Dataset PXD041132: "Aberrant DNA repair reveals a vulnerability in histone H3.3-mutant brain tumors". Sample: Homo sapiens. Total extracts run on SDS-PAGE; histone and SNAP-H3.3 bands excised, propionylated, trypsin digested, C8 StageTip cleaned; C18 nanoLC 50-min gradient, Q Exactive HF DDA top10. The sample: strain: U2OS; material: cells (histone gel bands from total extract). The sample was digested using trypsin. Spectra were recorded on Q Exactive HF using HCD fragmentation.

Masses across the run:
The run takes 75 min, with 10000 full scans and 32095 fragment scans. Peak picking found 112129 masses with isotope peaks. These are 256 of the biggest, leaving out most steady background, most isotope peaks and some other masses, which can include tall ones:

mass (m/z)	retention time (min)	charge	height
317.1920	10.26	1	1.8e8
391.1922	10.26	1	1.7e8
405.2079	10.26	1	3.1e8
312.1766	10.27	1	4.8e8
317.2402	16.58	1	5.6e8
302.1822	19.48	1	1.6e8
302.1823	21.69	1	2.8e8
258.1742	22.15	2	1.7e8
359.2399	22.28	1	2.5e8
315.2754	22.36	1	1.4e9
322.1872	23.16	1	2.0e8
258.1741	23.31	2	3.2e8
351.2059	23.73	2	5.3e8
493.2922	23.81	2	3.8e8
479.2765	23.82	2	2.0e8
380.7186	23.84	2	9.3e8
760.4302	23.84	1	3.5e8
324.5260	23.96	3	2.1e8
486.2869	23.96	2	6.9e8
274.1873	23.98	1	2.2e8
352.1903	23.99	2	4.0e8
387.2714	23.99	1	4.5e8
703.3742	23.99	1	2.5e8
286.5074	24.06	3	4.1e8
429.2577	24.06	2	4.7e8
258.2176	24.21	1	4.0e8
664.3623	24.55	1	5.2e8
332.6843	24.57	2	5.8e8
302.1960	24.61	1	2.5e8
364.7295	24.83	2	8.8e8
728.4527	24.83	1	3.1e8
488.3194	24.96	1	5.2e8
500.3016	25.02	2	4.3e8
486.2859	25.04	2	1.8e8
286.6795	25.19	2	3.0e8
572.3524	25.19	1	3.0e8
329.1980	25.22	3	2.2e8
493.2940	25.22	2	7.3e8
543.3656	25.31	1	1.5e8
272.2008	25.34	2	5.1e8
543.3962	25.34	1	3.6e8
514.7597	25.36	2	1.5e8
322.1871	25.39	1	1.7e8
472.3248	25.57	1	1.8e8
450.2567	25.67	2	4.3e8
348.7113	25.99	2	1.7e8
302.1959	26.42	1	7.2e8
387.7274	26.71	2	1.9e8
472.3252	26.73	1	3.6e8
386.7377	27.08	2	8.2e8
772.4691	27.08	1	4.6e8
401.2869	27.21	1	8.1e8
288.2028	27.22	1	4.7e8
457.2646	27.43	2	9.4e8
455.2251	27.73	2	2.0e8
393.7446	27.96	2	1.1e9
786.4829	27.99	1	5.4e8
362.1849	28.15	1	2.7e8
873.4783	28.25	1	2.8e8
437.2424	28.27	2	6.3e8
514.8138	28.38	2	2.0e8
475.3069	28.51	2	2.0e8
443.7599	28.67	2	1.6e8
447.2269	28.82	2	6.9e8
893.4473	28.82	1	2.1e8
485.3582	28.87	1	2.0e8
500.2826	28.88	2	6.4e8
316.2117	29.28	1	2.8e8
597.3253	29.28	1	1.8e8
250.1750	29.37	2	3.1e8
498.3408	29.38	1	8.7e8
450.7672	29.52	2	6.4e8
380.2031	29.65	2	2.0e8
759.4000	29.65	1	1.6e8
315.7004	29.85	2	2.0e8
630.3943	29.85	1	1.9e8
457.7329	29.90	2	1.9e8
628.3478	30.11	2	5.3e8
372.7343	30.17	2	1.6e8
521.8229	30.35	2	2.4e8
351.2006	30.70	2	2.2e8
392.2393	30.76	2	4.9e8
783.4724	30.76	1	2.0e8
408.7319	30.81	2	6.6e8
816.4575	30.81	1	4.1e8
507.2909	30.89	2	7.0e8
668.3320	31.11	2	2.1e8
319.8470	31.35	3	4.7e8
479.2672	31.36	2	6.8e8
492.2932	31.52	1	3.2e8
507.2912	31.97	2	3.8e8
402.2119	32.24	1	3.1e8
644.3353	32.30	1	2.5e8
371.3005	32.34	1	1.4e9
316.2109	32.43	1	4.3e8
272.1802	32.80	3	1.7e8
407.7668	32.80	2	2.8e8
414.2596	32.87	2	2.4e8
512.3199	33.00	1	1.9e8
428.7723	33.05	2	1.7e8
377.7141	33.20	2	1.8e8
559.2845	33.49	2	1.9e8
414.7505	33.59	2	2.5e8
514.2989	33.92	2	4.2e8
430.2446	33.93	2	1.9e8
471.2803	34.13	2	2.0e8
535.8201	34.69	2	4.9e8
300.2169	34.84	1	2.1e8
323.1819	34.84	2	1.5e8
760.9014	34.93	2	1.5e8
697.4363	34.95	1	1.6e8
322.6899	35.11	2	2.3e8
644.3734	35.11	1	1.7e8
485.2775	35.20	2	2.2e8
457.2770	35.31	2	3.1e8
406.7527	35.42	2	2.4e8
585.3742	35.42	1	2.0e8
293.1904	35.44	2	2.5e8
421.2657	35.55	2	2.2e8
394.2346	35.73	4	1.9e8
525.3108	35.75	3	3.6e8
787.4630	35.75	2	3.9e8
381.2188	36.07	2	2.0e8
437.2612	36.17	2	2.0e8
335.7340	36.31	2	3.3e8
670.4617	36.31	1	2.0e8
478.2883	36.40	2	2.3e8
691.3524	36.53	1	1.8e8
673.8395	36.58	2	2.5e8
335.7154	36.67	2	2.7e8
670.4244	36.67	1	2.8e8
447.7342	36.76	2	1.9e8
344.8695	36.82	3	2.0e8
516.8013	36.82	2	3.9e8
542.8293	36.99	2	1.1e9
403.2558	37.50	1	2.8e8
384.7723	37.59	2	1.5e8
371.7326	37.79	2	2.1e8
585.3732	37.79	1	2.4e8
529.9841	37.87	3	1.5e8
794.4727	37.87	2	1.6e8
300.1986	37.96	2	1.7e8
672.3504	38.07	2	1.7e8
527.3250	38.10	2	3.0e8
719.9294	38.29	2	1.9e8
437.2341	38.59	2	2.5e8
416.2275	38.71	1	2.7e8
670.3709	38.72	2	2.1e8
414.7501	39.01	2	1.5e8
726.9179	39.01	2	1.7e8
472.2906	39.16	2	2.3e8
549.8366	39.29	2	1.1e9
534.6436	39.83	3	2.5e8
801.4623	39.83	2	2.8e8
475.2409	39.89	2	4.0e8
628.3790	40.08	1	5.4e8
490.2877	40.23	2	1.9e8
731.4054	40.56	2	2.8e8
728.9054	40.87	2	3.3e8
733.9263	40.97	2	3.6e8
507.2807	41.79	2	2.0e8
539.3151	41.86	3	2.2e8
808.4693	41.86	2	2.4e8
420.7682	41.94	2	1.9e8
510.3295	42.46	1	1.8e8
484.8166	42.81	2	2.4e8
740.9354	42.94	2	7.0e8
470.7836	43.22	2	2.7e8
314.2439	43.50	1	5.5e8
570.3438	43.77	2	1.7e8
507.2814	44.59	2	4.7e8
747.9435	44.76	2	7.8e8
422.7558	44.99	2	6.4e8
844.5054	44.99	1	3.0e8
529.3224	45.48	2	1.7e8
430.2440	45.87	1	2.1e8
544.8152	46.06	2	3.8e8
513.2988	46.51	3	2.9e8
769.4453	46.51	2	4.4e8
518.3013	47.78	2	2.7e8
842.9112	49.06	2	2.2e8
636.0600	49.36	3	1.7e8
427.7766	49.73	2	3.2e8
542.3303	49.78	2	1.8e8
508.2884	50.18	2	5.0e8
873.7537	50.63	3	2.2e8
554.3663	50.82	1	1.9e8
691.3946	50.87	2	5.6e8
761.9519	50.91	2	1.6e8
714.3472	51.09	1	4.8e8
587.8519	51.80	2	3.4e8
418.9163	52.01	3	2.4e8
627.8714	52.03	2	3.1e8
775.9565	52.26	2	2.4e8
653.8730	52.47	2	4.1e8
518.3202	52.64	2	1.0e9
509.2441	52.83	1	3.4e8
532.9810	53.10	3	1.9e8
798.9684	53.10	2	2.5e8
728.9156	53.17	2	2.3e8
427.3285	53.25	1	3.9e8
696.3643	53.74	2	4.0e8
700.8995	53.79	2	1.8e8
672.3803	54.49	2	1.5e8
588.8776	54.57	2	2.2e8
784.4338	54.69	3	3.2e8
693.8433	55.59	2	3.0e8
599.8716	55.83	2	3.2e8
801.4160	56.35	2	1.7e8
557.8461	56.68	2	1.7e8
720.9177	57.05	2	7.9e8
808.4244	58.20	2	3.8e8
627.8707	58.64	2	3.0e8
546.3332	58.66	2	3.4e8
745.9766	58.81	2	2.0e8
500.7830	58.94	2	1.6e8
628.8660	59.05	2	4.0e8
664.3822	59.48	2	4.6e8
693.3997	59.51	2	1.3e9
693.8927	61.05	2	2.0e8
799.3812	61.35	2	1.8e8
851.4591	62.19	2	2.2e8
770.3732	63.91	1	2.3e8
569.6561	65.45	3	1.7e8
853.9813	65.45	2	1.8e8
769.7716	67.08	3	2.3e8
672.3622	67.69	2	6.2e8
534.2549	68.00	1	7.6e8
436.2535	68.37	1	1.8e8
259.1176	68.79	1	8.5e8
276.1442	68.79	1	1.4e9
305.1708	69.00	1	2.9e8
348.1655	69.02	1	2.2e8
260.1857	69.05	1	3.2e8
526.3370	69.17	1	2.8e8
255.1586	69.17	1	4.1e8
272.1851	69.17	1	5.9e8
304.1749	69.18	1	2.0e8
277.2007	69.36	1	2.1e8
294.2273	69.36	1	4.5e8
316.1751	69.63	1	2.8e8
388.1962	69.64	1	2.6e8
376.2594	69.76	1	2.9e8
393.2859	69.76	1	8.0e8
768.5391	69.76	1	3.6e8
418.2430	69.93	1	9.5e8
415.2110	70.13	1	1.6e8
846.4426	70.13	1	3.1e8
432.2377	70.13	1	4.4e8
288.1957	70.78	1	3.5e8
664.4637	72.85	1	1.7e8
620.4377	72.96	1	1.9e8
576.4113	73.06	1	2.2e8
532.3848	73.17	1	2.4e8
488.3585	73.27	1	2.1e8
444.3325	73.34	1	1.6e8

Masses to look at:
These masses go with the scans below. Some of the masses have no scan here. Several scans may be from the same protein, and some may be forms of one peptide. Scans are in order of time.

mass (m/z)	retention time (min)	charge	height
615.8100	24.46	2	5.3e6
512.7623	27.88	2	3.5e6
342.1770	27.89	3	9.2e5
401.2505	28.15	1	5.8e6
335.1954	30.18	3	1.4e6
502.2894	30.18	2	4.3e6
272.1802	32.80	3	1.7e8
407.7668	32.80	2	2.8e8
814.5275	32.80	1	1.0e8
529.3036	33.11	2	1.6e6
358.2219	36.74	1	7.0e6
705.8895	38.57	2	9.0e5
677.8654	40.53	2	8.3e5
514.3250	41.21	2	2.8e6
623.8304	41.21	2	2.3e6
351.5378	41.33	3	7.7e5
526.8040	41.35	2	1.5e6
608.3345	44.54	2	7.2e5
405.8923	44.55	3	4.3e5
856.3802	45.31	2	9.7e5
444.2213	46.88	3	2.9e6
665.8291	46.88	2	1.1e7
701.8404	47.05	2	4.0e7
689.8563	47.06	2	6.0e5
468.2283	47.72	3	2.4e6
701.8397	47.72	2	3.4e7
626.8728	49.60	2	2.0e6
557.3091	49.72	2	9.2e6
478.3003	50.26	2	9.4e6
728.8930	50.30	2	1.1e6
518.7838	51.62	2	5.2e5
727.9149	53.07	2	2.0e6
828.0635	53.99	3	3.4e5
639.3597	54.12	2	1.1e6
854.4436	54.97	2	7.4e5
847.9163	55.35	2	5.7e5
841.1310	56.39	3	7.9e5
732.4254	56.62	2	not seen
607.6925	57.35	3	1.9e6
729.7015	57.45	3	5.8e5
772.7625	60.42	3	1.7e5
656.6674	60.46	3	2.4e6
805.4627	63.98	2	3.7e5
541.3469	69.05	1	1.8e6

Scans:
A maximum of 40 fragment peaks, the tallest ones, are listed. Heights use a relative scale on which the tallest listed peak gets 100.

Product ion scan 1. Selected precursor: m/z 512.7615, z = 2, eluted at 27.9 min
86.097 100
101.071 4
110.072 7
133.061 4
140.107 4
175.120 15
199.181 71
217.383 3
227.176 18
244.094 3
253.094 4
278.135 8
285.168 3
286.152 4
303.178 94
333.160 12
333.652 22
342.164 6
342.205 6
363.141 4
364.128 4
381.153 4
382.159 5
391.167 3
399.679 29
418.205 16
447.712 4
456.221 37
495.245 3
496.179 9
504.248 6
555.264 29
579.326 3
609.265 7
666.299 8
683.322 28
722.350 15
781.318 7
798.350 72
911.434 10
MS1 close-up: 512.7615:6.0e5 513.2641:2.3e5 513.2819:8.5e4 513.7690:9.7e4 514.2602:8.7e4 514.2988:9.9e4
Potential peptides:
  LLDQHDQR | very high, 99%
From: Transcription initiation factor IIE subunit beta (GTF2E2, P29084)
Fragment assignments: {"86.097": "immonium L/I", "101.071": "immonium Q", "110.072": "immonium H", "175.120": "y1", "199.181": "a2", "227.176": "b2", "244.094": "internal DQ", "253.094": "internal HD", "278.135": "y4^2+", "285.168": "y2-18", "286.152": "y2-17", "303.178": "y2", "333.160": "y5-18^2+", "333.652": "y5-17^2+", "342.164": "y5^2+", "342.205": "b3", "381.153": "internal DQH", "391.167": "y6-17^2+", "399.679": "y6^2+", "418.205": "y3", "447.712": "y7-17^2+", "456.221": "y7^2+", "496.179": "internal DQHD", "504.248": "p-17^2+", "555.264": "y4", "666.299": "y5-17", "683.322": "y5", "722.350": "b6", "781.318": "y6-17", "798.350": "y6", "911.434": "y7"}

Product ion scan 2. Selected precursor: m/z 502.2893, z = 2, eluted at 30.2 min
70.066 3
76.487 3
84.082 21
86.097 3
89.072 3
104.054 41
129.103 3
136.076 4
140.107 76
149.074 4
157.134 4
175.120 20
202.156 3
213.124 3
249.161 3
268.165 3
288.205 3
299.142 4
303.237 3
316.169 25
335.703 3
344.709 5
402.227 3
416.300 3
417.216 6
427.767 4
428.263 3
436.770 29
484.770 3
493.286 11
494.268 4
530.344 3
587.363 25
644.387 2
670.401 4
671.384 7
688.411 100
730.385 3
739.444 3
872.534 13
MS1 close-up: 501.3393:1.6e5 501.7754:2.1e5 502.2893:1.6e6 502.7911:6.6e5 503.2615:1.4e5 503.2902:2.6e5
Potential peptides:
  MK[+56.0262]TGNKIR | high, 90%
From: Putative ribosomal protein eL39-like 5 (RPL39P5, Q59GN2) (or a close relative)
Fragment assignments: {"84.082": "immonium K-17", "86.097": "immonium L/I", "104.054": "immonium M", "175.120": "y1", "288.205": "y2", "299.142": "b2-17", "316.169": "b2", "335.703": "y6-18^2+", "344.709": "y6^2+", "416.300": "y3", "417.216": "b3", "427.767": "y7-18^2+", "436.770": "y7^2+", "493.286": "p-18^2+", "530.344": "y4", "587.363": "y5", "670.401": "y6-18", "671.384": "y6-17", "688.411": "y6", "872.534": "y7"}

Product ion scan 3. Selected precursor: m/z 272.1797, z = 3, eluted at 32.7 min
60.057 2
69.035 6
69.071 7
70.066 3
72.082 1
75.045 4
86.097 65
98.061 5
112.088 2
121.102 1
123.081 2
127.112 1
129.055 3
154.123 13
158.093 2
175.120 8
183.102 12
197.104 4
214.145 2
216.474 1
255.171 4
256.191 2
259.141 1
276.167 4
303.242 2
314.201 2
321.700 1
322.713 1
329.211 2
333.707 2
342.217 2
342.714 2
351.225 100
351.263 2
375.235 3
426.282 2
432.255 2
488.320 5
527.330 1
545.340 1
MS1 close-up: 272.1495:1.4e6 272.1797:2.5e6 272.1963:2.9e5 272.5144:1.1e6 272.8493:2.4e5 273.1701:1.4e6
Potential peptides:
  IGRLVTR | very high, 98%
From: Glyceraldehyde-3-phosphate dehydrogenase (GAPDH, P04406) (or a close relative)
Fragment assignments: {"72.082": "immonium V", "86.097": "immonium L/I", "112.088": "immonium R-17", "158.093": "y1-17", "175.120": "y1", "259.141": "y2-17", "276.167": "y2", "314.201": "y5-17^2+", "322.713": "y5^2+", "342.217": "y6-18^2+", "342.714": "y6-17^2+", "351.225": "y6^2+", "375.235": "y3", "426.282": "internal GRLV", "488.320": "y4"}

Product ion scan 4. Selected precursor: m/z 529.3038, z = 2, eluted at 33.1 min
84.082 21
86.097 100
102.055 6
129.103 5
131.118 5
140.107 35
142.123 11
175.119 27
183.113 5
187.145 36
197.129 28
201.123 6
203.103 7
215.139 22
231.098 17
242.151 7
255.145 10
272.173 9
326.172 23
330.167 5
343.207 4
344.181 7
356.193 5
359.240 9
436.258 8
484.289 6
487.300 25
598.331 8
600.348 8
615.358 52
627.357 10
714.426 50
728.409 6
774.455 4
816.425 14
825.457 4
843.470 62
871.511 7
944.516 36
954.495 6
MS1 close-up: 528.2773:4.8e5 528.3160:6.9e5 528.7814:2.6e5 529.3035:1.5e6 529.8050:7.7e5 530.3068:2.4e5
Potential peptides:
  ITEVQQK[+56.0262]R | high, 90%
From: Exosome complex component RRP4 (EXOSC2, Q13868)
Fragment assignments: {"86.097": "immonium L/I", "102.055": "immonium E", "175.119": "y1", "187.145": "a2", "197.129": "b2-18", "203.103": "internal TE-28", "215.139": "b2", "231.098": "internal TE", "326.172": "b3-18", "330.167": "internal TEV", "344.181": "b3", "356.193": "internal VQQ", "359.240": "y2", "487.300": "y3", "598.331": "y4-17", "615.358": "y4", "714.426": "y5", "825.457": "y6-18", "843.470": "y6", "944.516": "y7"}

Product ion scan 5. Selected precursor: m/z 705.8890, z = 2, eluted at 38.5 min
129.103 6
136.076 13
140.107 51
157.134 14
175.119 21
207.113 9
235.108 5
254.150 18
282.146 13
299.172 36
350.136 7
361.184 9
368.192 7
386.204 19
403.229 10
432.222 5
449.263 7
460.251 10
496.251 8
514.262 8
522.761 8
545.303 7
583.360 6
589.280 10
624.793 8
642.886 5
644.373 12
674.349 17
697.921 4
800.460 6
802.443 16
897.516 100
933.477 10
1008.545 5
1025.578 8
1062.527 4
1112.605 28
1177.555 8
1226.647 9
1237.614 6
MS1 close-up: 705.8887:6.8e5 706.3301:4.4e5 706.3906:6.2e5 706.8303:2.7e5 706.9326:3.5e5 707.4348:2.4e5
Potential peptides:
  K[+56.0262]NSQPGVK[+56.0262]VADR | high, 90%
From: RNA-binding protein 34 (RBM34, P42696)
Fragment assignments: {"157.134": "a1", "175.119": "y1", "254.150": "internal PGV", "282.146": "b2-17", "299.172": "b2", "361.184": "y3", "368.192": "b3-18", "386.204": "b3", "449.263": "y8^2+", "460.251": "y4", "496.251": "b4-18", "514.262": "b4", "644.373": "y5", "800.460": "y7", "897.516": "y8", "1008.545": "y9-17", "1025.578": "y9", "1112.605": "y10", "1226.647": "y11"}

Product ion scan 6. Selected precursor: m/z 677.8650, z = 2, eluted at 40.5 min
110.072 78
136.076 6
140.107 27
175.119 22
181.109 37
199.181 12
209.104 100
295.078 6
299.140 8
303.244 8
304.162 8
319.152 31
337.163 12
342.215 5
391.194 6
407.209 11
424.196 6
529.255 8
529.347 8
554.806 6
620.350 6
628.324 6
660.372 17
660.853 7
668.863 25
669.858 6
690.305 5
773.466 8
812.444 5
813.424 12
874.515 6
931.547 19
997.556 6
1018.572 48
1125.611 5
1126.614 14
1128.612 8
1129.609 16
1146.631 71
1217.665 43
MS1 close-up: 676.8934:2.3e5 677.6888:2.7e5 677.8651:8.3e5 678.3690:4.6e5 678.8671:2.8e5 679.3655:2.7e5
Potential peptides:
  HAQSGTIMAVK[+56.0262]R | high, 90%
From: Dual specificity mitogen-activated protein kinase kinase 3 (MAP2K3, P46734)
Fragment assignments: {"110.072": "immonium H", "175.119": "y1", "181.109": "a2", "209.104": "b2", "319.152": "b3-18", "337.163": "b3", "342.215": "y2-17", "424.196": "b4", "529.347": "y4", "668.863": "p-18^2+", "773.466": "y6", "874.515": "y7", "931.547": "y8", "1018.572": "y9", "1128.612": "y10-18", "1129.609": "y10-17", "1146.631": "y10", "1217.665": "y11"}

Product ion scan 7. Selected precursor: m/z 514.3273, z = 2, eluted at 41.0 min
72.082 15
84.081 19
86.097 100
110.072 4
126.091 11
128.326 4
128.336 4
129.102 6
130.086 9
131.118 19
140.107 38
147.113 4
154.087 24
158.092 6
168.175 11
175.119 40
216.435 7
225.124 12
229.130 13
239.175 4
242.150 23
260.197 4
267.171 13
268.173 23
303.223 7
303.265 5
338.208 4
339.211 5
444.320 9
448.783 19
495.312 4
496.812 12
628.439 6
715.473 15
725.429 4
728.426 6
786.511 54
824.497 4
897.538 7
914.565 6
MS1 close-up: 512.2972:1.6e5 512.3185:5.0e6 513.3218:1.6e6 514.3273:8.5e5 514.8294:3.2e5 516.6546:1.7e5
Potential peptides:
  IQASK[+56.0262]K[+56.0262]LK | high, 90%
From: 6-phosphogluconate dehydrogenase, decarboxylating (PGD, P52209)
Fragment assignments: {"84.081": "immonium K-17", "86.097": "immonium L/I", "129.102": "y1-18", "130.086": "y1-17", "147.113": "y1", "225.124": "b2-17", "242.150": "b2", "260.197": "y2", "444.320": "y3", "448.783": "y7-18^2+", "628.439": "y4", "715.473": "y5", "786.511": "y6", "897.538": "y7-17", "914.565": "y7"}

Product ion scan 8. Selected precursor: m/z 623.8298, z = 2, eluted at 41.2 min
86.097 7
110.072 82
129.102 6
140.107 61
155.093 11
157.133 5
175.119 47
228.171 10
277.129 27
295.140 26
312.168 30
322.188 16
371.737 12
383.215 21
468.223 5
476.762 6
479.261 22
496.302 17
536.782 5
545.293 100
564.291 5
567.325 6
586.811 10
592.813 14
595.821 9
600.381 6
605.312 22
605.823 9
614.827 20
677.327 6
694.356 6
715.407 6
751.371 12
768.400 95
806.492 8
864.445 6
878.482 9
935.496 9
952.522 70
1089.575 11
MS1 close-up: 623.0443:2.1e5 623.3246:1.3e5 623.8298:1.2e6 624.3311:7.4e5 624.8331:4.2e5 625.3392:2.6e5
Potential peptides: unidentified

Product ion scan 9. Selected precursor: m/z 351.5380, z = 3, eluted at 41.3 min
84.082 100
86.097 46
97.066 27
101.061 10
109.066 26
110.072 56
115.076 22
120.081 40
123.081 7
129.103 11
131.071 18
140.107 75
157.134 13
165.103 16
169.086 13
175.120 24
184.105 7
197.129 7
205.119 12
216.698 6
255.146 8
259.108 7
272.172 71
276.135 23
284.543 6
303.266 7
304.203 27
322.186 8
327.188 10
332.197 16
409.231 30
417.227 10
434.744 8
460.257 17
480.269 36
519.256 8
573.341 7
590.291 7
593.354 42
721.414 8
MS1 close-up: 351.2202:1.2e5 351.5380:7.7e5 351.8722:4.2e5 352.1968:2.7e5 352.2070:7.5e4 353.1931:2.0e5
Potential peptides:
  K[+56.0262]FQLAHPR | high, 85%
From: Proline-rich protein 11 (PRR11, Q96HE9)
Fragment assignments: {"86.097": "immonium L/I", "110.072": "immonium H", "120.081": "immonium F", "157.134": "a1", "175.120": "y1", "205.119": "y3^2+", "255.146": "y2-17", "272.172": "y2", "276.135": "internal FQ", "304.203": "a2", "322.186": "internal LAH", "332.197": "b2", "409.231": "y3", "434.744": "y7^2+", "460.257": "b3", "480.269": "y4", "573.341": "b4", "593.354": "y5", "721.414": "y6"}

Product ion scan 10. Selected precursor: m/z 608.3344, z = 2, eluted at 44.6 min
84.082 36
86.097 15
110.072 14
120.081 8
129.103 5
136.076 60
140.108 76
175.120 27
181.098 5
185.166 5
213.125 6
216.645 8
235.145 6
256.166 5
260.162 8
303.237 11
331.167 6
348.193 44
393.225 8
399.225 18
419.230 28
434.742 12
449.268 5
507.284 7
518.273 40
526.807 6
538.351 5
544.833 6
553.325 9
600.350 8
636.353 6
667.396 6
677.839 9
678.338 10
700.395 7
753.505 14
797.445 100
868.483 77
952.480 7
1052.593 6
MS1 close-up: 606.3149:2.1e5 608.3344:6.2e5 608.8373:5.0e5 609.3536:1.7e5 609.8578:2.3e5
Potential peptides:
  YK[+56.0262]APFHQLR | high, 90%
From: SWI/SNF-related matrix-associated actin-dependent regulator of chromatin subfamily A member 5 (SMARCA5, O60264) (or a close relative)
Fragment assignments: {"86.097": "immonium L/I", "110.072": "immonium H", "120.081": "immonium F", "136.076": "immonium Y", "175.120": "y1", "256.166": "internal K[+56.0262]A", "331.167": "b2-17", "348.193": "b2", "399.225": "y6^2+", "419.230": "b3", "434.742": "y7^2+", "526.807": "y8^2+", "553.325": "y4", "700.395": "y5", "797.445": "y6", "868.483": "y7", "1052.593": "y8"}

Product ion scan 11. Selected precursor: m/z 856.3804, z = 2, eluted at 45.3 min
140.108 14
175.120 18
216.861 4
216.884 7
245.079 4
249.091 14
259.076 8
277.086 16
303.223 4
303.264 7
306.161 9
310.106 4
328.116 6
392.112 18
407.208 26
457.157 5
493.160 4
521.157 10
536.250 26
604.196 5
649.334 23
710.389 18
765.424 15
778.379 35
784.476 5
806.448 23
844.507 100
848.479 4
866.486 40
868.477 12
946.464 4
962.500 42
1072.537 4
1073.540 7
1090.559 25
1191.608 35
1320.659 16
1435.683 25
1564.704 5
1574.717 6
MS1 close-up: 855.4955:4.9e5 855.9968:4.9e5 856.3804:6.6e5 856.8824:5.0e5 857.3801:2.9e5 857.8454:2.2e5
Potential peptides:
  M[+15.9949]EDETQK[+56.0262]ELETMR | high, 90%
From: Phosphatidylinositol transfer protein beta isoform (PITPNB, P48739)
Fragment assignments: {"175.120": "y1", "245.079": "internal ED", "249.091": "a2", "259.076": "b2-18", "277.086": "b2", "306.161": "y2", "328.116": "b3-64", "392.112": "b3", "407.208": "y3", "457.157": "b4-64", "493.160": "a4", "521.157": "b4", "536.250": "y4", "604.196": "b5-18", "649.334": "y5", "778.379": "y6", "962.500": "y7", "1073.540": "y8-17", "1090.559": "y8", "1191.608": "y9", "1320.659": "y10", "1435.683": "y11"}

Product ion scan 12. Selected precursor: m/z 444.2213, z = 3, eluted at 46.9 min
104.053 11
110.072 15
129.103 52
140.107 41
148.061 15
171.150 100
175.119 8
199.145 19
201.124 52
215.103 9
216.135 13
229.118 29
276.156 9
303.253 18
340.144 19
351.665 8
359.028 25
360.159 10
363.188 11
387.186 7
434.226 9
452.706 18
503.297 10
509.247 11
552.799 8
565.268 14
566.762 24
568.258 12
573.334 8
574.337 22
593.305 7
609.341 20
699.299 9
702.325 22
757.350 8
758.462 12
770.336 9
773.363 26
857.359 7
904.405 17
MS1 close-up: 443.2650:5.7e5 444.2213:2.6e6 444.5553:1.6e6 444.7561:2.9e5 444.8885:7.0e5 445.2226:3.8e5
Potential peptides:
  VVDLMAHMASKE | very high, 99%
From: Glyceraldehyde-3-phosphate dehydrogenase (GAPDH, P04406)
Fragment assignments: {"104.053": "immonium M", "110.072": "immonium H", "148.061": "y1", "171.150": "a2", "199.145": "b2", "201.124": "internal DL-28", "215.103": "internal VD", "216.135": "internal SK", "229.118": "internal DL", "276.156": "y2", "340.144": "internal MAH", "351.665": "y6^2+", "360.159": "internal DLM", "363.188": "y3", "387.186": "y7^2+", "434.226": "y4", "452.706": "y8^2+", "509.247": "y9^2+", "565.268": "y5", "566.762": "y10^2+", "702.325": "y6", "773.363": "y7", "904.405": "y8"}

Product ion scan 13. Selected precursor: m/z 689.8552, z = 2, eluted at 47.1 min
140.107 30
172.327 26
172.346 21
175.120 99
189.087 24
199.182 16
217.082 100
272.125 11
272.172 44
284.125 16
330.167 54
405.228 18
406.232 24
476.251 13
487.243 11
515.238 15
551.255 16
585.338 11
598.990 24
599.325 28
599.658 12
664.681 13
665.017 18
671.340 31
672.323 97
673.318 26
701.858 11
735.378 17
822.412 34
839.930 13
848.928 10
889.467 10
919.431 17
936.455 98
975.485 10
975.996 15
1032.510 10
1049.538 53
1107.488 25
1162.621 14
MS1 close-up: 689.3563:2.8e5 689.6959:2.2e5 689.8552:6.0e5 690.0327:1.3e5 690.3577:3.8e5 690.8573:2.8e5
Potential peptides:
  SEIINSK[+56.0262]NFDR | high, 90%
From: Transmembrane protein 43 (TMEM43, Q9BTV4)
Fragment assignments: {"175.120": "y1", "189.087": "a2", "217.082": "b2", "330.167": "b3", "551.255": "y4", "735.378": "y5", "822.412": "y6", "919.431": "y7-17", "936.455": "y7", "1032.510": "y8-17", "1049.538": "y8", "1162.621": "y9"}

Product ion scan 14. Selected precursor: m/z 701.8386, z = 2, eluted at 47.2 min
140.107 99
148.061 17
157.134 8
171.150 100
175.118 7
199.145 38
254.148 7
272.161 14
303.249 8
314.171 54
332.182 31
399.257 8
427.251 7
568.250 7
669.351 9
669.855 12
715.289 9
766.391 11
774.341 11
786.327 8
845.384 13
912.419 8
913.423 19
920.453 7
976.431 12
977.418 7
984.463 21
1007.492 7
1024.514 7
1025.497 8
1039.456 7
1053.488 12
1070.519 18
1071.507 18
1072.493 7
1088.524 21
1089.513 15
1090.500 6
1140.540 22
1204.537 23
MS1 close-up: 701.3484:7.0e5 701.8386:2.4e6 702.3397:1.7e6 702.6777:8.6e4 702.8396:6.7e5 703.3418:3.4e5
Compared with scan 12, the neutral mass is about 72.02 Da heavier. Shared peaks include scan 12's b2 and y1. Shifted by that mass: scan 12's y6 to 774.341, y7 to 845.384, y8 to 976.431.
Potential peptides:
  VVDLMAHM[+15.9949]ASK[+56.0262]E | high, 90%
From: Glyceraldehyde-3-phosphate dehydrogenase (GAPDH, P04406)
Fragment assignments: {"148.061": "y1", "171.150": "a2", "199.145": "b2", "254.148": "internal SK[+56.0262]-18", "272.161": "internal SK[+56.0262]", "314.171": "b3", "332.182": "y2", "427.251": "b4", "766.391": "b7", "774.341": "y6", "845.384": "y7", "913.423": "b8", "976.431": "y8", "984.463": "b9", "1053.488": "b10-18", "1071.507": "b10", "1072.493": "y9-17", "1089.513": "y9", "1140.540": "y10-64", "1204.537": "y10"}

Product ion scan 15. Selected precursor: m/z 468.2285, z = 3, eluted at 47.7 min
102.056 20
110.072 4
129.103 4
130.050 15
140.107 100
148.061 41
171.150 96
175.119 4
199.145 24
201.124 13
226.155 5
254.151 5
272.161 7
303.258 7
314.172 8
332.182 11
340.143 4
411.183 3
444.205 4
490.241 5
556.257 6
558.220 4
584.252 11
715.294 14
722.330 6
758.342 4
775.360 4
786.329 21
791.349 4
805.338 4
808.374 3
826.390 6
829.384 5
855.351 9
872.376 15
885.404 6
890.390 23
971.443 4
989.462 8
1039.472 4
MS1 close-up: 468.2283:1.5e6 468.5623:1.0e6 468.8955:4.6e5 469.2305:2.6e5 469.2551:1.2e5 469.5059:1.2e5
The same neutral mass as scan 14, at another charge and at about the same time. A modification may sit on another residue here, which would move the fragments between the two sites. The peaks in common include scan 14's b2, b3, y1 and y2.
Potential peptides:
  VVDLM[+15.9949]AHMASK[+56.0262]E | high, 85%
From: Glyceraldehyde-3-phosphate dehydrogenase (GAPDH, P04406)
Fragment assignments: {"102.056": "immonium E", "110.072": "immonium H", "130.050": "y1-18", "148.061": "y1", "171.150": "a2", "199.145": "b2", "314.172": "b3", "332.182": "y2", "340.143": "internal AHM", "411.183": "internal AHMA", "758.342": "y6", "829.384": "y7"}

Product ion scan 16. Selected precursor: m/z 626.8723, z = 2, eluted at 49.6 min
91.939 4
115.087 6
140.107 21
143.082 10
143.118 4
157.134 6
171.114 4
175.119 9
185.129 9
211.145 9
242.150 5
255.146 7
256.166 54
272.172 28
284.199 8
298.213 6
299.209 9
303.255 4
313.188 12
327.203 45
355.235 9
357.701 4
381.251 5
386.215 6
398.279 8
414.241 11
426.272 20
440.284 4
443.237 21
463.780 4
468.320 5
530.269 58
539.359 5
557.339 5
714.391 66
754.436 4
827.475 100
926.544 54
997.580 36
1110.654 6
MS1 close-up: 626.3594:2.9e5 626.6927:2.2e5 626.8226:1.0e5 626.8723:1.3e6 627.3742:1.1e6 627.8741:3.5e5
Potential peptides:
  AALAVLK[+56.0262]SGNPR | high, 90%
From: Cyclin-A2 (CCNA2, P20248)
Fragment assignments: {"115.087": "a2", "143.082": "b2", "143.118": "internal AV-28", "157.134": "internal AL-28", "171.114": "internal AV", "175.119": "y1", "185.129": "internal AL", "255.146": "y2-17", "256.166": "b3", "272.172": "y2", "284.199": "internal LAV", "298.213": "internal LK[+56.0262]", "299.209": "a4", "327.203": "b4", "355.235": "internal ALAV", "357.701": "y6^2+", "386.215": "y3", "398.279": "a5", "414.241": "y7^2+", "426.272": "b5", "443.237": "y4", "463.780": "y8^2+", "468.320": "internal AVLK[+56.0262]", "530.269": "y5", "539.359": "b6", "714.391": "y6", "827.475": "y7", "926.544": "y8", "997.580": "y9"}

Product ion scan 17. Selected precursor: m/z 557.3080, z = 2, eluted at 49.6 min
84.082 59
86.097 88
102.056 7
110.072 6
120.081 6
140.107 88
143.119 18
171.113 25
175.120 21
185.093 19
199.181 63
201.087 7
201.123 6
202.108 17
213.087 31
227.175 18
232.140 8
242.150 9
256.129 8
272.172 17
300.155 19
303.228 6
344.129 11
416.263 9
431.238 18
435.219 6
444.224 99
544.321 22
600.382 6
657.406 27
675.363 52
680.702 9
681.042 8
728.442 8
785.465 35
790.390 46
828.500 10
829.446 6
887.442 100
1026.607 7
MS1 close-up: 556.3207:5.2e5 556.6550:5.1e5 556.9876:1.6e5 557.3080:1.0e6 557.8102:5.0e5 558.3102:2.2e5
Potential peptides:
  ILPDMLQQR | very high, 99%
From: Homeobox protein TGIF2LX (TGIF2LX, Q8IUE1) (or a close relative)
Fragment assignments: {"86.097": "immonium L/I", "175.120": "y1", "185.093": "internal PD-28", "199.181": "a2", "213.087": "internal PD", "227.175": "b2", "242.150": "internal LQ", "344.129": "internal PDM", "431.238": "y3", "435.219": "y7-18^2+", "444.224": "y7^2+", "544.321": "y4", "675.363": "y5", "790.390": "y6", "887.442": "y7"}

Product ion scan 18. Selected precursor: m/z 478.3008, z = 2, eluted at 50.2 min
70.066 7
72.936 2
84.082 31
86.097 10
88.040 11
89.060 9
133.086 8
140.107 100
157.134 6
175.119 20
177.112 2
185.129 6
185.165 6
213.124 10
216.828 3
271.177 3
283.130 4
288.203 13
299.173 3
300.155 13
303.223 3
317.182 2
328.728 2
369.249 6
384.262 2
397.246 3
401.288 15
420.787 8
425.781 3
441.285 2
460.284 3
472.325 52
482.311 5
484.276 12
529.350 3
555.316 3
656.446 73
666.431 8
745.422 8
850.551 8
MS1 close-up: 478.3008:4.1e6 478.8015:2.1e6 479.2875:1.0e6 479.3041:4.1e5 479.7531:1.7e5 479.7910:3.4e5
Potential peptides:
  DK[+56.0262]K[+56.0262]ALLR | high, 85%
  DK[+56.0262]K[+56.0262]ALIR | very low, 5%
From: Transcription initiation factor IIE subunit beta (GTF2E2, P29084) (or a close relative)
Fragment assignments (first sequence): {"86.097": "immonium L/I", "88.040": "a1", "157.134": "internal AL-28", "175.119": "y1", "185.129": "internal AL", "271.177": "y2-17", "283.130": "b2-17", "288.203": "y2", "300.155": "b2", "328.728": "y5^2+", "369.249": "internal K[+56.0262]K[+56.0262]", "384.262": "y3-17", "401.288": "y3", "420.787": "y6^2+", "472.325": "y4", "484.276": "b3", "555.316": "b4", "656.446": "y5"}

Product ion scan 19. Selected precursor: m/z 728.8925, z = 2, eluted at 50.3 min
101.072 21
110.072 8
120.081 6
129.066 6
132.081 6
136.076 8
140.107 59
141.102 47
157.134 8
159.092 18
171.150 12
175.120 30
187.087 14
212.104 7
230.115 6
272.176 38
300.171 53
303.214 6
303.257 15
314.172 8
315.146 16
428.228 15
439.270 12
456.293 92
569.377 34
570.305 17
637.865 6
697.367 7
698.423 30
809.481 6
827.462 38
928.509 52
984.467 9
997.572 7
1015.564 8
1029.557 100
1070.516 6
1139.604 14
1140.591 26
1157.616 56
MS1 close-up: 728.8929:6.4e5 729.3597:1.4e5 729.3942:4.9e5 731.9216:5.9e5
Potential peptides:
  LWQTTEEIPK[+56.0262]R | high, 90%
From: Large ribosomal subunit protein mL37 (MRPL37, Q9BZE1)
Fragment assignments: {"101.072": "immonium Q", "159.092": "immonium W", "175.120": "y1", "212.104": "internal QT-18", "230.115": "internal QT", "272.176": "a2", "300.171": "b2", "315.146": "internal WQ", "428.228": "b3", "439.270": "y3-17", "456.293": "y3", "569.377": "y4", "570.305": "y9-18^2+", "698.423": "y5", "827.462": "y6", "928.509": "y7", "984.467": "b8-17", "1029.557": "y8", "1139.604": "y9-18", "1140.591": "y9-17", "1157.616": "y9"}

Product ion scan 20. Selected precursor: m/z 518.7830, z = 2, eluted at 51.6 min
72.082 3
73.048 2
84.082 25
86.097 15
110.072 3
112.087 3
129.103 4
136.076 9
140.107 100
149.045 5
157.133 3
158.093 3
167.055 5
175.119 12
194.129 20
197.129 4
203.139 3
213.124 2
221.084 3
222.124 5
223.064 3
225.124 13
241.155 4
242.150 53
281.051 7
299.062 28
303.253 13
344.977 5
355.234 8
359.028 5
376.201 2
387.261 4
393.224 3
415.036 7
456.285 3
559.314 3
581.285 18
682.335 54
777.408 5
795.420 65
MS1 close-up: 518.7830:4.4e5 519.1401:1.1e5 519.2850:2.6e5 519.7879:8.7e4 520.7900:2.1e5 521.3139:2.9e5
Potential peptides:
  GK[+56.0262]LTGMAFR | high, 90%
From: Glyceraldehyde-3-phosphate dehydrogenase (GAPDH, P04406) (or a close relative)
Fragment assignments: {"86.097": "immonium L/I", "112.087": "immonium R-17", "158.093": "y1-17", "175.119": "y1", "225.124": "b2-17", "242.150": "b2", "355.234": "b3", "376.201": "y3-17", "393.224": "y3", "456.285": "b4", "581.285": "y5", "682.335": "y6", "777.408": "y7-18", "795.420": "y7"}

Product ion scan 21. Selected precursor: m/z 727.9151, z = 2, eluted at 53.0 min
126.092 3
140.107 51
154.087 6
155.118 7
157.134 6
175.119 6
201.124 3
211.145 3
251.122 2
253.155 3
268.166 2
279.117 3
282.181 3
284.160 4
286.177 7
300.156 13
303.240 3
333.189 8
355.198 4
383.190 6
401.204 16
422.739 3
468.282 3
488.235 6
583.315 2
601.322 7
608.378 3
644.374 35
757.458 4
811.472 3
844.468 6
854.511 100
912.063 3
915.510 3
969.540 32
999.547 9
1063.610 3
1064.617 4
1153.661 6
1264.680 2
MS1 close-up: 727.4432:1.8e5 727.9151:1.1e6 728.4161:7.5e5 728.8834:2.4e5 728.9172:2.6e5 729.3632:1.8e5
Potential peptides:
  LSTK[+56.0262]DPLPTIASR | high, 90%
From: Large ribosomal subunit protein mL37 (MRPL37, Q9BZE1)
Fragment assignments: {"175.119": "y1", "201.124": "b2", "211.145": "internal PL", "268.166": "internal TK[+56.0262]-18", "284.160": "b3-18", "286.177": "internal TK[+56.0262]", "300.156": "internal K[+56.0262]D", "333.189": "y3", "401.204": "internal TK[+56.0262]D", "468.282": "b4-18", "488.235": "internal STK[+56.0262]D", "583.315": "b5-18", "601.322": "b5", "644.374": "y6", "757.458": "y7", "854.511": "y8", "969.540": "y9", "1153.661": "y10"}

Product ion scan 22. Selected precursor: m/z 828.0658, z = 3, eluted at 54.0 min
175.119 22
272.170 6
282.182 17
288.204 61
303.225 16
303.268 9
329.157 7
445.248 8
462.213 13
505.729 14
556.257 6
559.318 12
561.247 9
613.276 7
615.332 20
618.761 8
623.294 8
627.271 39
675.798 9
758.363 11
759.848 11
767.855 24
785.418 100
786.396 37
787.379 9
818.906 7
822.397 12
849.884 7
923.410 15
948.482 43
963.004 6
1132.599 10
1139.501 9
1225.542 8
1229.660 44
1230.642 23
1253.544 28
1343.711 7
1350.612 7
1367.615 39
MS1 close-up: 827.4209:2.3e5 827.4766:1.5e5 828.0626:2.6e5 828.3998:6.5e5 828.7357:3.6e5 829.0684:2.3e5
Potential peptides:
  RGDFFYHSENPK[+56.0262]YPEVGDLR | high, 90%
From: Transmembrane protein 43 (TMEM43, Q9BTV4)
Fragment assignments: {"175.119": "y1", "282.182": "internal PK[+56.0262]", "288.204": "y2", "329.157": "b3", "445.248": "internal PK[+56.0262]Y", "462.213": "b7^2+", "505.729": "b8^2+", "559.318": "y5", "561.247": "b9-18^2+", "615.332": "y10^2+", "618.761": "b10-17^2+", "623.294": "b5", "627.271": "b10^2+", "675.798": "b11^2+", "767.855": "b12^2+", "785.418": "y7", "822.397": "p-17^3+", "923.410": "b7", "948.482": "y8", "1132.599": "y9", "1139.501": "b9", "1225.542": "a10", "1229.660": "y10", "1253.544": "b10", "1343.711": "y11"}

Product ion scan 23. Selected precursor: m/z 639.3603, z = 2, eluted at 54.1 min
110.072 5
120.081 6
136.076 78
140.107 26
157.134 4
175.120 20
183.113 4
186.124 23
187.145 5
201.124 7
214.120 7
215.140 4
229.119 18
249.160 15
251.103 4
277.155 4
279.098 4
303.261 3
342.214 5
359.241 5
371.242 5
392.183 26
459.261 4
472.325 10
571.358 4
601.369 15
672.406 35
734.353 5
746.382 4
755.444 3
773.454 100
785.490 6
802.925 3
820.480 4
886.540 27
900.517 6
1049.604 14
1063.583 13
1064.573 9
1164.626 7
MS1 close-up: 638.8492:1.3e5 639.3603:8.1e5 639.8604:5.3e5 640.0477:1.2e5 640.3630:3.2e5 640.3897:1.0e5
Potential peptides:
  LDYITAEIK[+56.0262]R | high, 90%
From: Prefoldin subunit 6 (PFDN6, O15212)
Fragment assignments: {"136.076": "immonium Y", "175.120": "y1", "187.145": "internal IT-28", "201.124": "a2", "215.140": "internal IT", "229.119": "b2", "249.160": "internal YI-28", "251.103": "internal DY-28", "277.155": "internal YI", "279.098": "internal DY", "342.214": "y2-17", "359.241": "y2", "392.183": "b3", "472.325": "y3", "601.369": "y4", "672.406": "y5", "755.444": "y6-18", "773.454": "y6", "886.540": "y7", "1049.604": "y8", "1164.626": "y9"}

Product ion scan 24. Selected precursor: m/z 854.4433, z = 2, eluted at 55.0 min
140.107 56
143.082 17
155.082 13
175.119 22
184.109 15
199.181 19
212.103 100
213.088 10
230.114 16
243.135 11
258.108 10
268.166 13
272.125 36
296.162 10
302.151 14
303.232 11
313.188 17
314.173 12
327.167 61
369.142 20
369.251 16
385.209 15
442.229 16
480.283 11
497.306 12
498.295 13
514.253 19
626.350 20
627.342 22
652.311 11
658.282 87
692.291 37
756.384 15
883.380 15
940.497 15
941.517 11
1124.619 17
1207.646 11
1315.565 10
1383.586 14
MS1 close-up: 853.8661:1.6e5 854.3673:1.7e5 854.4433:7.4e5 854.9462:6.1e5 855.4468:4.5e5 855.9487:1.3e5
Potential peptides:
  AAELELEK[+56.0262]K[+56.0262]QEPNP | high, 90%
From: Homeobox protein TGIF2LX (TGIF2LX, Q8IUE1)
Fragment assignments: {"143.082": "b2", "212.103": "y2-18", "213.088": "y2-17", "230.114": "y2", "272.125": "b3", "296.162": "internal AEL-18", "314.173": "internal AEL", "327.167": "y3", "385.209": "b4", "442.229": "internal K[+56.0262]QE", "480.283": "internal EK[+56.0262]K[+56.0262]-18", "497.306": "internal K[+56.0262]K[+56.0262]Q", "498.295": "internal EK[+56.0262]K[+56.0262]", "514.253": "b5", "626.350": "internal EK[+56.0262]K[+56.0262]Q", "627.342": "b6", "756.384": "b7", "940.497": "b8", "1124.619": "b9"}

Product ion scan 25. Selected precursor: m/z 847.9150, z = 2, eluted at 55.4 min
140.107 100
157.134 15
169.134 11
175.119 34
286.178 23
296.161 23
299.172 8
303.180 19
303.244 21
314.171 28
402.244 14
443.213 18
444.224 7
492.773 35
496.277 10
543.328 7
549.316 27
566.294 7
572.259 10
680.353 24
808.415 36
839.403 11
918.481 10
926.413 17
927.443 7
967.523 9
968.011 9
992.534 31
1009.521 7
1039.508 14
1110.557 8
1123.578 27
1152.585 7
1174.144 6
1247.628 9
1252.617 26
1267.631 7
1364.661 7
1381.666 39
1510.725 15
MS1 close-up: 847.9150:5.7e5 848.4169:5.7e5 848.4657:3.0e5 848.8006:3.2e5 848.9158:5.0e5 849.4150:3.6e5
Potential peptides:
  K[+56.0262]EEEMK[+56.0262]QMFVQR | moderate, 75%
  [+56.0262]-KEEEMK[+56.0262]QMFVQR | very low, 15%
From: Septin-10 (SEPTIN10, Q9P0V9)
Fragment assignments (first sequence): {"157.134": "a1", "175.119": "y1", "286.178": "a2", "296.161": "b2-18", "303.180": "y2", "314.171": "b2", "402.244": "y3", "443.213": "b3", "549.316": "y4", "572.259": "b4", "680.353": "y5", "808.415": "y6", "839.403": "p-17^2+", "992.534": "y7", "1123.578": "y8", "1252.617": "y9", "1381.666": "y10", "1510.725": "y11"}

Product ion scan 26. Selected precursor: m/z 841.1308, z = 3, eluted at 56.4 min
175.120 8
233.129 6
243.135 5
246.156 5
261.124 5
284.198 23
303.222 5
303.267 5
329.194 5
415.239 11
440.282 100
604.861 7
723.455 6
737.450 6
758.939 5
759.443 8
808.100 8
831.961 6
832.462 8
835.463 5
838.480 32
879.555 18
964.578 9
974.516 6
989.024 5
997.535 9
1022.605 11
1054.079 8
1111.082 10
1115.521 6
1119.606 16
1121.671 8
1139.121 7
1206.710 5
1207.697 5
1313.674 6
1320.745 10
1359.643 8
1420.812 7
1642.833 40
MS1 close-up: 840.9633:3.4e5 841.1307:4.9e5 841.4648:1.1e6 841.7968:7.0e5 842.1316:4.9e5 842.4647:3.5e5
Potential peptides:
  VK[+56.0262]MIMATNRPDTLDPALLRPGR | low, 40%
From: 26S proteasome regulatory subunit 10B (PSMC6, P62333), if the peptide is right
Fragment assignments: {"175.120": "y1", "284.198": "b2", "329.194": "y3", "415.239": "b3", "440.282": "y8^2+", "604.861": "y11^2+", "835.463": "p-17^3+", "879.555": "y8", "989.024": "y18-17^2+", "997.535": "y18^2+", "1054.079": "y19^2+", "1111.082": "y20-17^2+", "1119.606": "y20^2+", "1313.674": "b11", "1642.833": "b14"}

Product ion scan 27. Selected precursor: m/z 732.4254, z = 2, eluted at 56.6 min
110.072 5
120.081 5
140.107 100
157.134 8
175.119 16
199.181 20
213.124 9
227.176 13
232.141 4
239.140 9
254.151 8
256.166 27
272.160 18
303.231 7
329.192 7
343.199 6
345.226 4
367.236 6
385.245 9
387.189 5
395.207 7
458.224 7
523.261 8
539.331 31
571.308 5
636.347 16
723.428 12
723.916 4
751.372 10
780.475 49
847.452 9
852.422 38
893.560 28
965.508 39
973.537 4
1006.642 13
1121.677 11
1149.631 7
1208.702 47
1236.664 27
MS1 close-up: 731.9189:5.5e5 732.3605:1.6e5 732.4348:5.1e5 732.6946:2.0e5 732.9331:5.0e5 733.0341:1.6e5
Potential peptides:
  ILSK[+56.0262]LTDIQYGR via the M+1 peak | high, 90%
From: Branched-chain-amino-acid aminotransferase, cytosolic (BCAT1, P54687)
Fragment assignments: {"175.119": "y1", "199.181": "a2", "227.176": "b2", "232.141": "y2", "367.236": "internal LSK[+56.0262]-18", "385.245": "internal LSK[+56.0262]", "395.207": "y3", "458.224": "internal TDIQ", "523.261": "y4", "636.347": "y5", "751.372": "y6", "852.422": "y7", "965.508": "y8", "1149.631": "y9", "1236.664": "y10"}

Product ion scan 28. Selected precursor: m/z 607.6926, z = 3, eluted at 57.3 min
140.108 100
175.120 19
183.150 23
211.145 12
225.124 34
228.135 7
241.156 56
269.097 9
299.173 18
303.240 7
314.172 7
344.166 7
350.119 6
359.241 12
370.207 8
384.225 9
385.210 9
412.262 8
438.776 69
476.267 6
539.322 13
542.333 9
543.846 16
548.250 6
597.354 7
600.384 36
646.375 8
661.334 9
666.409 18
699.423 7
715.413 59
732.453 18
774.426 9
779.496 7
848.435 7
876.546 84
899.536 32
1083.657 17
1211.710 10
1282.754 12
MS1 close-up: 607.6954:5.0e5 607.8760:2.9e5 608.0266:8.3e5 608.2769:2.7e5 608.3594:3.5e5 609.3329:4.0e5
Potential peptides: no reliable match

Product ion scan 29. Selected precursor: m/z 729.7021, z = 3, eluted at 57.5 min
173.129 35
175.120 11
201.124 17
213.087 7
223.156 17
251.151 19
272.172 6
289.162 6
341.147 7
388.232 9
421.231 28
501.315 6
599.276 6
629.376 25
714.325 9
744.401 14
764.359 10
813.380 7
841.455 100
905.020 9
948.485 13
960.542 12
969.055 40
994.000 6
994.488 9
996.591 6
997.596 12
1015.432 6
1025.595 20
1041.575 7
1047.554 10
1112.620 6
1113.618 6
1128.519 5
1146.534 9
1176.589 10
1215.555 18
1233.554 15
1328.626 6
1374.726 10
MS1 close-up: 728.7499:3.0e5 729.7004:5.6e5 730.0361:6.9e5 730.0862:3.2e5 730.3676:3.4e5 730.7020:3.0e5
Potential peptides:
  SLTMSGHVGFESLPDQLVNR | very high, 99%
From: Septin-10 (SEPTIN10, Q9P0V9)
Fragment assignments: {"173.129": "a2", "175.120": "y1", "201.124": "b2", "213.087": "internal PD", "289.162": "y2", "341.147": "internal PDQ", "388.232": "y3", "421.231": "y7^2+", "501.315": "y4", "629.376": "y5", "714.325": "b7", "744.401": "y6", "841.455": "y7", "994.000": "y18^2+", "1041.575": "y9", "1128.519": "b11-18", "1146.534": "b11", "1215.555": "b12-18", "1233.554": "b12", "1328.626": "b13-18"}

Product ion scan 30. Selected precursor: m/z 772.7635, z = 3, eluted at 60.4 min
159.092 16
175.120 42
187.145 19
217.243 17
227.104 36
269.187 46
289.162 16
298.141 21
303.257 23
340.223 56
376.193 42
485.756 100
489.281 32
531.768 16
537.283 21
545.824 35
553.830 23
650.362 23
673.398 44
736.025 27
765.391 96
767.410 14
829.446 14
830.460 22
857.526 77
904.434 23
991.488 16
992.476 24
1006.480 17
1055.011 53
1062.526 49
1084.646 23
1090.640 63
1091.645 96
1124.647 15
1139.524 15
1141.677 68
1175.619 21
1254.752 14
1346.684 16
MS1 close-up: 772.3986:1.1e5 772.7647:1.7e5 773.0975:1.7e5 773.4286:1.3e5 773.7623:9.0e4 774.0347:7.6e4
Potential peptides:
  HSIAQLDPEALGNIK[+56.0262]K[+56.0262]LSNR | high, 90%
From: Borealin (CDCA8, Q53HL2)
Fragment assignments: {"175.120": "y1", "227.104": "internal PE", "289.162": "y2", "298.141": "internal PEA", "376.193": "y3", "489.281": "y4", "531.768": "b10^2+", "537.283": "b5", "650.362": "b6", "673.398": "y5", "765.391": "b7", "857.526": "y6", "991.488": "b9", "1062.526": "b10", "1084.646": "y8", "1124.647": "y9-17", "1141.677": "y9", "1175.619": "b11", "1254.752": "y10", "1346.684": "b13"}

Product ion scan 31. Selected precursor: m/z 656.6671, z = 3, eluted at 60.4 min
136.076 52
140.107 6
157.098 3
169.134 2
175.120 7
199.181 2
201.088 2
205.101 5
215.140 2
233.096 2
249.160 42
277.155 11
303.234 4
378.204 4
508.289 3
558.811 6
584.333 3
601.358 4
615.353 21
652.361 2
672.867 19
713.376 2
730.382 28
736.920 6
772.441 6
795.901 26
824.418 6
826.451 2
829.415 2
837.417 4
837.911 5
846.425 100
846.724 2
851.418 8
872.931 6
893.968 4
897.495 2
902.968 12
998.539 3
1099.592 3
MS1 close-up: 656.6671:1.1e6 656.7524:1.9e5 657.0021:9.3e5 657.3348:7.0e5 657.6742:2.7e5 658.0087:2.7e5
Potential peptides:
  YLTMDDLTTALEGNRVR | very high, 99%
From: Branched-chain-amino-acid aminotransferase, cytosolic (BCAT1, P54687)
Fragment assignments: {"136.076": "immonium Y", "175.120": "y1", "205.101": "internal TM-28", "215.140": "internal LT", "233.096": "internal TM", "249.160": "a2", "277.155": "b2", "378.204": "b3", "508.289": "y9^2+", "558.811": "y10^2+", "584.333": "y5-17", "601.358": "y5", "615.353": "y11^2+", "672.867": "y12^2+", "713.376": "y6-17", "795.901": "y14^2+", "826.451": "y7-17", "837.417": "y15-18^2+", "837.911": "y15-17^2+", "846.425": "y15^2+", "893.968": "y16-18^2+", "897.495": "y8-17", "902.968": "y16^2+", "998.539": "y9-17", "1099.592": "y10-17"}

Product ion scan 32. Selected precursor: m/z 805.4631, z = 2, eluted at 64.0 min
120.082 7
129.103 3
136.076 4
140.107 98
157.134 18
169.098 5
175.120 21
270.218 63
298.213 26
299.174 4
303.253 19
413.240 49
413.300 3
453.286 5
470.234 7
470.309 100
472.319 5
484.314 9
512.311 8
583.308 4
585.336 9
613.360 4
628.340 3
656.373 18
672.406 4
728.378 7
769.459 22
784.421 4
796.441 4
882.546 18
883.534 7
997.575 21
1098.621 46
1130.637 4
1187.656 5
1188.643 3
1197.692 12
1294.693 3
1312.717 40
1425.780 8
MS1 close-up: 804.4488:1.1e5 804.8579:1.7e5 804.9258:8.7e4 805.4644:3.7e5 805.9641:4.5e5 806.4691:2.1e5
Potential peptides:
  K[+56.0262]LDVTDLLADPVVR | high, 90%
From: Stearoyl-CoA desaturase 5 (SCD5, Q86SK9)
Fragment assignments: {"157.134": "a1", "175.120": "y1", "270.218": "a2", "298.213": "b2", "413.240": "b3", "453.286": "y4-17", "470.309": "y4", "484.314": "a4", "512.311": "b4", "585.336": "y5", "613.360": "b5", "656.373": "y6", "728.378": "b6", "769.459": "y7", "882.546": "y8", "997.575": "y9", "1098.621": "y10", "1197.692": "y11", "1294.693": "y12-18", "1312.717": "y12", "1425.780": "y13"}

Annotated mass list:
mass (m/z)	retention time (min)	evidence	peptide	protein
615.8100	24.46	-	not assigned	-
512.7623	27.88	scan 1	LLDQHDQR	GTF2E2
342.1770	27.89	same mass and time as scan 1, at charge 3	LLDQHDQR	GTF2E2
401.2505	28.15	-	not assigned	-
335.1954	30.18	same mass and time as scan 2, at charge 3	MK[+56.0262]TGNKIR	RPL39P5 (or a close relative)
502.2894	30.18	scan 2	MK[+56.0262]TGNKIR	RPL39P5 (or a close relative)
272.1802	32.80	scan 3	IGRLVTR	GAPDH (or a close relative)
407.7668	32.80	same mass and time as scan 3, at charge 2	IGRLVTR	GAPDH (or a close relative)
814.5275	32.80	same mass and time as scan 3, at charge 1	IGRLVTR	GAPDH (or a close relative)
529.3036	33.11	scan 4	ITEVQQK[+56.0262]R	EXOSC2
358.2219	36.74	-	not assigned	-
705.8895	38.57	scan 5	K[+56.0262]NSQPGVK[+56.0262]VADR	RBM34
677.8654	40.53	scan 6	HAQSGTIMAVK[+56.0262]R	MAP2K3
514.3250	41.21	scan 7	IQASK[+56.0262]K[+56.0262]LK	PGD
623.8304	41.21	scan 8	not assigned	-
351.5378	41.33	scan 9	K[+56.0262]FQLAHPR	PRR11
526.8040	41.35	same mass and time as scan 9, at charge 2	K[+56.0262]FQLAHPR	PRR11
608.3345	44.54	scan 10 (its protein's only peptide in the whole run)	YK[+56.0262]APFHQLR	SMARCA5 (or a close relative) (rests on one peptide)
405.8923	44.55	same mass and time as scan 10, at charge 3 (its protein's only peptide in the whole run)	YK[+56.0262]APFHQLR	SMARCA5 (or a close relative) (rests on one peptide)
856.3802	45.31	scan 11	M[+15.9949]EDETQK[+56.0262]ELETMR	PITPNB
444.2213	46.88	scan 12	VVDLMAHMASKE	GAPDH
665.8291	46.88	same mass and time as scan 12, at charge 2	VVDLMAHMASKE	GAPDH
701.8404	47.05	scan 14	VVDLMAHM[+15.9949]ASK[+56.0262]E	GAPDH
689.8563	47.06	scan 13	SEIINSK[+56.0262]NFDR	TMEM43
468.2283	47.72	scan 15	VVDLM[+15.9949]AHMASK[+56.0262]E	GAPDH
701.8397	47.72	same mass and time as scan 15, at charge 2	VVDLM[+15.9949]AHMASK[+56.0262]E	GAPDH
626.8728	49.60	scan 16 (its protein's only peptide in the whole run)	AALAVLK[+56.0262]SGNPR	CCNA2 (rests on one peptide)
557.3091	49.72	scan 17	ILPDMLQQR	TGIF2LX (or a close relative)
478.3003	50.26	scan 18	DK[+56.0262]K[+56.0262]ALLR	GTF2E2 (or a close relative)
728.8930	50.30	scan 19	LWQTTEEIPK[+56.0262]R	MRPL37
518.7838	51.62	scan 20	GK[+56.0262]LTGMAFR	GAPDH (or a close relative)
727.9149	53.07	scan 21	LSTK[+56.0262]DPLPTIASR	MRPL37
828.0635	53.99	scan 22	RGDFFYHSENPK[+56.0262]YPEVGDLR	TMEM43
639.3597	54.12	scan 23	LDYITAEIK[+56.0262]R	PFDN6
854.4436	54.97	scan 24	AAELELEK[+56.0262]K[+56.0262]QEPNP	TGIF2LX
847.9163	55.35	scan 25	K[+56.0262]EEEMK[+56.0262]QMFVQR (site uncertain)	SEPTIN10
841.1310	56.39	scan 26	VK[+56.0262]MIMATNRPDTLDPALLRPGR (only a guess)	PSMC6, if the peptide is right
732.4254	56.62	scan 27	ILSK[+56.0262]LTDIQYGR via the M+1 peak	BCAT1
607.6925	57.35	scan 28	not assigned	-
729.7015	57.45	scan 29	SLTMSGHVGFESLPDQLVNR	SEPTIN10
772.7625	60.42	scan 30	HSIAQLDPEALGNIK[+56.0262]K[+56.0262]LSNR	CDCA8
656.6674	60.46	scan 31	YLTMDDLTTALEGNRVR	BCAT1
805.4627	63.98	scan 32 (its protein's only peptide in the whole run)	K[+56.0262]LDVTDLLADPVVR	SCD5 (rests on one peptide)
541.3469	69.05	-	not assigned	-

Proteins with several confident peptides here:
- Scans 1 and 18: 2 peptides of Transcription initiation factor IIE subunit beta (GTF2E2, P29084). These scans cover residues 147-161 of its 291 residues. 1 of the peptides could also come from a close relative.
- Scans 3, 12, 14, 15 and 20: 3 peptides of Glyceraldehyde-3-phosphate dehydrogenase (GAPDH, P04406). These scans cover residues 14-20, 226-234 and 324-335 of its 335 residues. 2 of the peptides could also come from a close relative.
- Scans 13 and 22: 2 peptides of Transmembrane protein 43 (TMEM43, Q9BTV4). These scans cover residues 153-163 and 221-240 of its 400 residues.
- Scans 17 and 24: 2 peptides of Homeobox protein TGIF2LX (TGIF2LX, Q8IUE1). These scans cover residues 108-116 and 228-241 of its 241 residues. 1 of the peptides could also come from a close relative.
- Scans 19 and 21: 2 peptides of Large ribosomal subunit protein mL37 (MRPL37, Q9BZE1). These scans cover residues 163-173 and 230-242 of its 423 residues.
- Scans 25 and 29: 2 peptides of Septin-10 (SEPTIN10, Q9P0V9). These scans cover residues 40-59 and 362-373 of its 454 residues.
- Scans 27 and 31: 2 peptides of Branched-chain-amino-acid aminotransferase, cytosolic (BCAT1, P54687). These scans cover residues 310-326 and 365-376 of its 386 residues.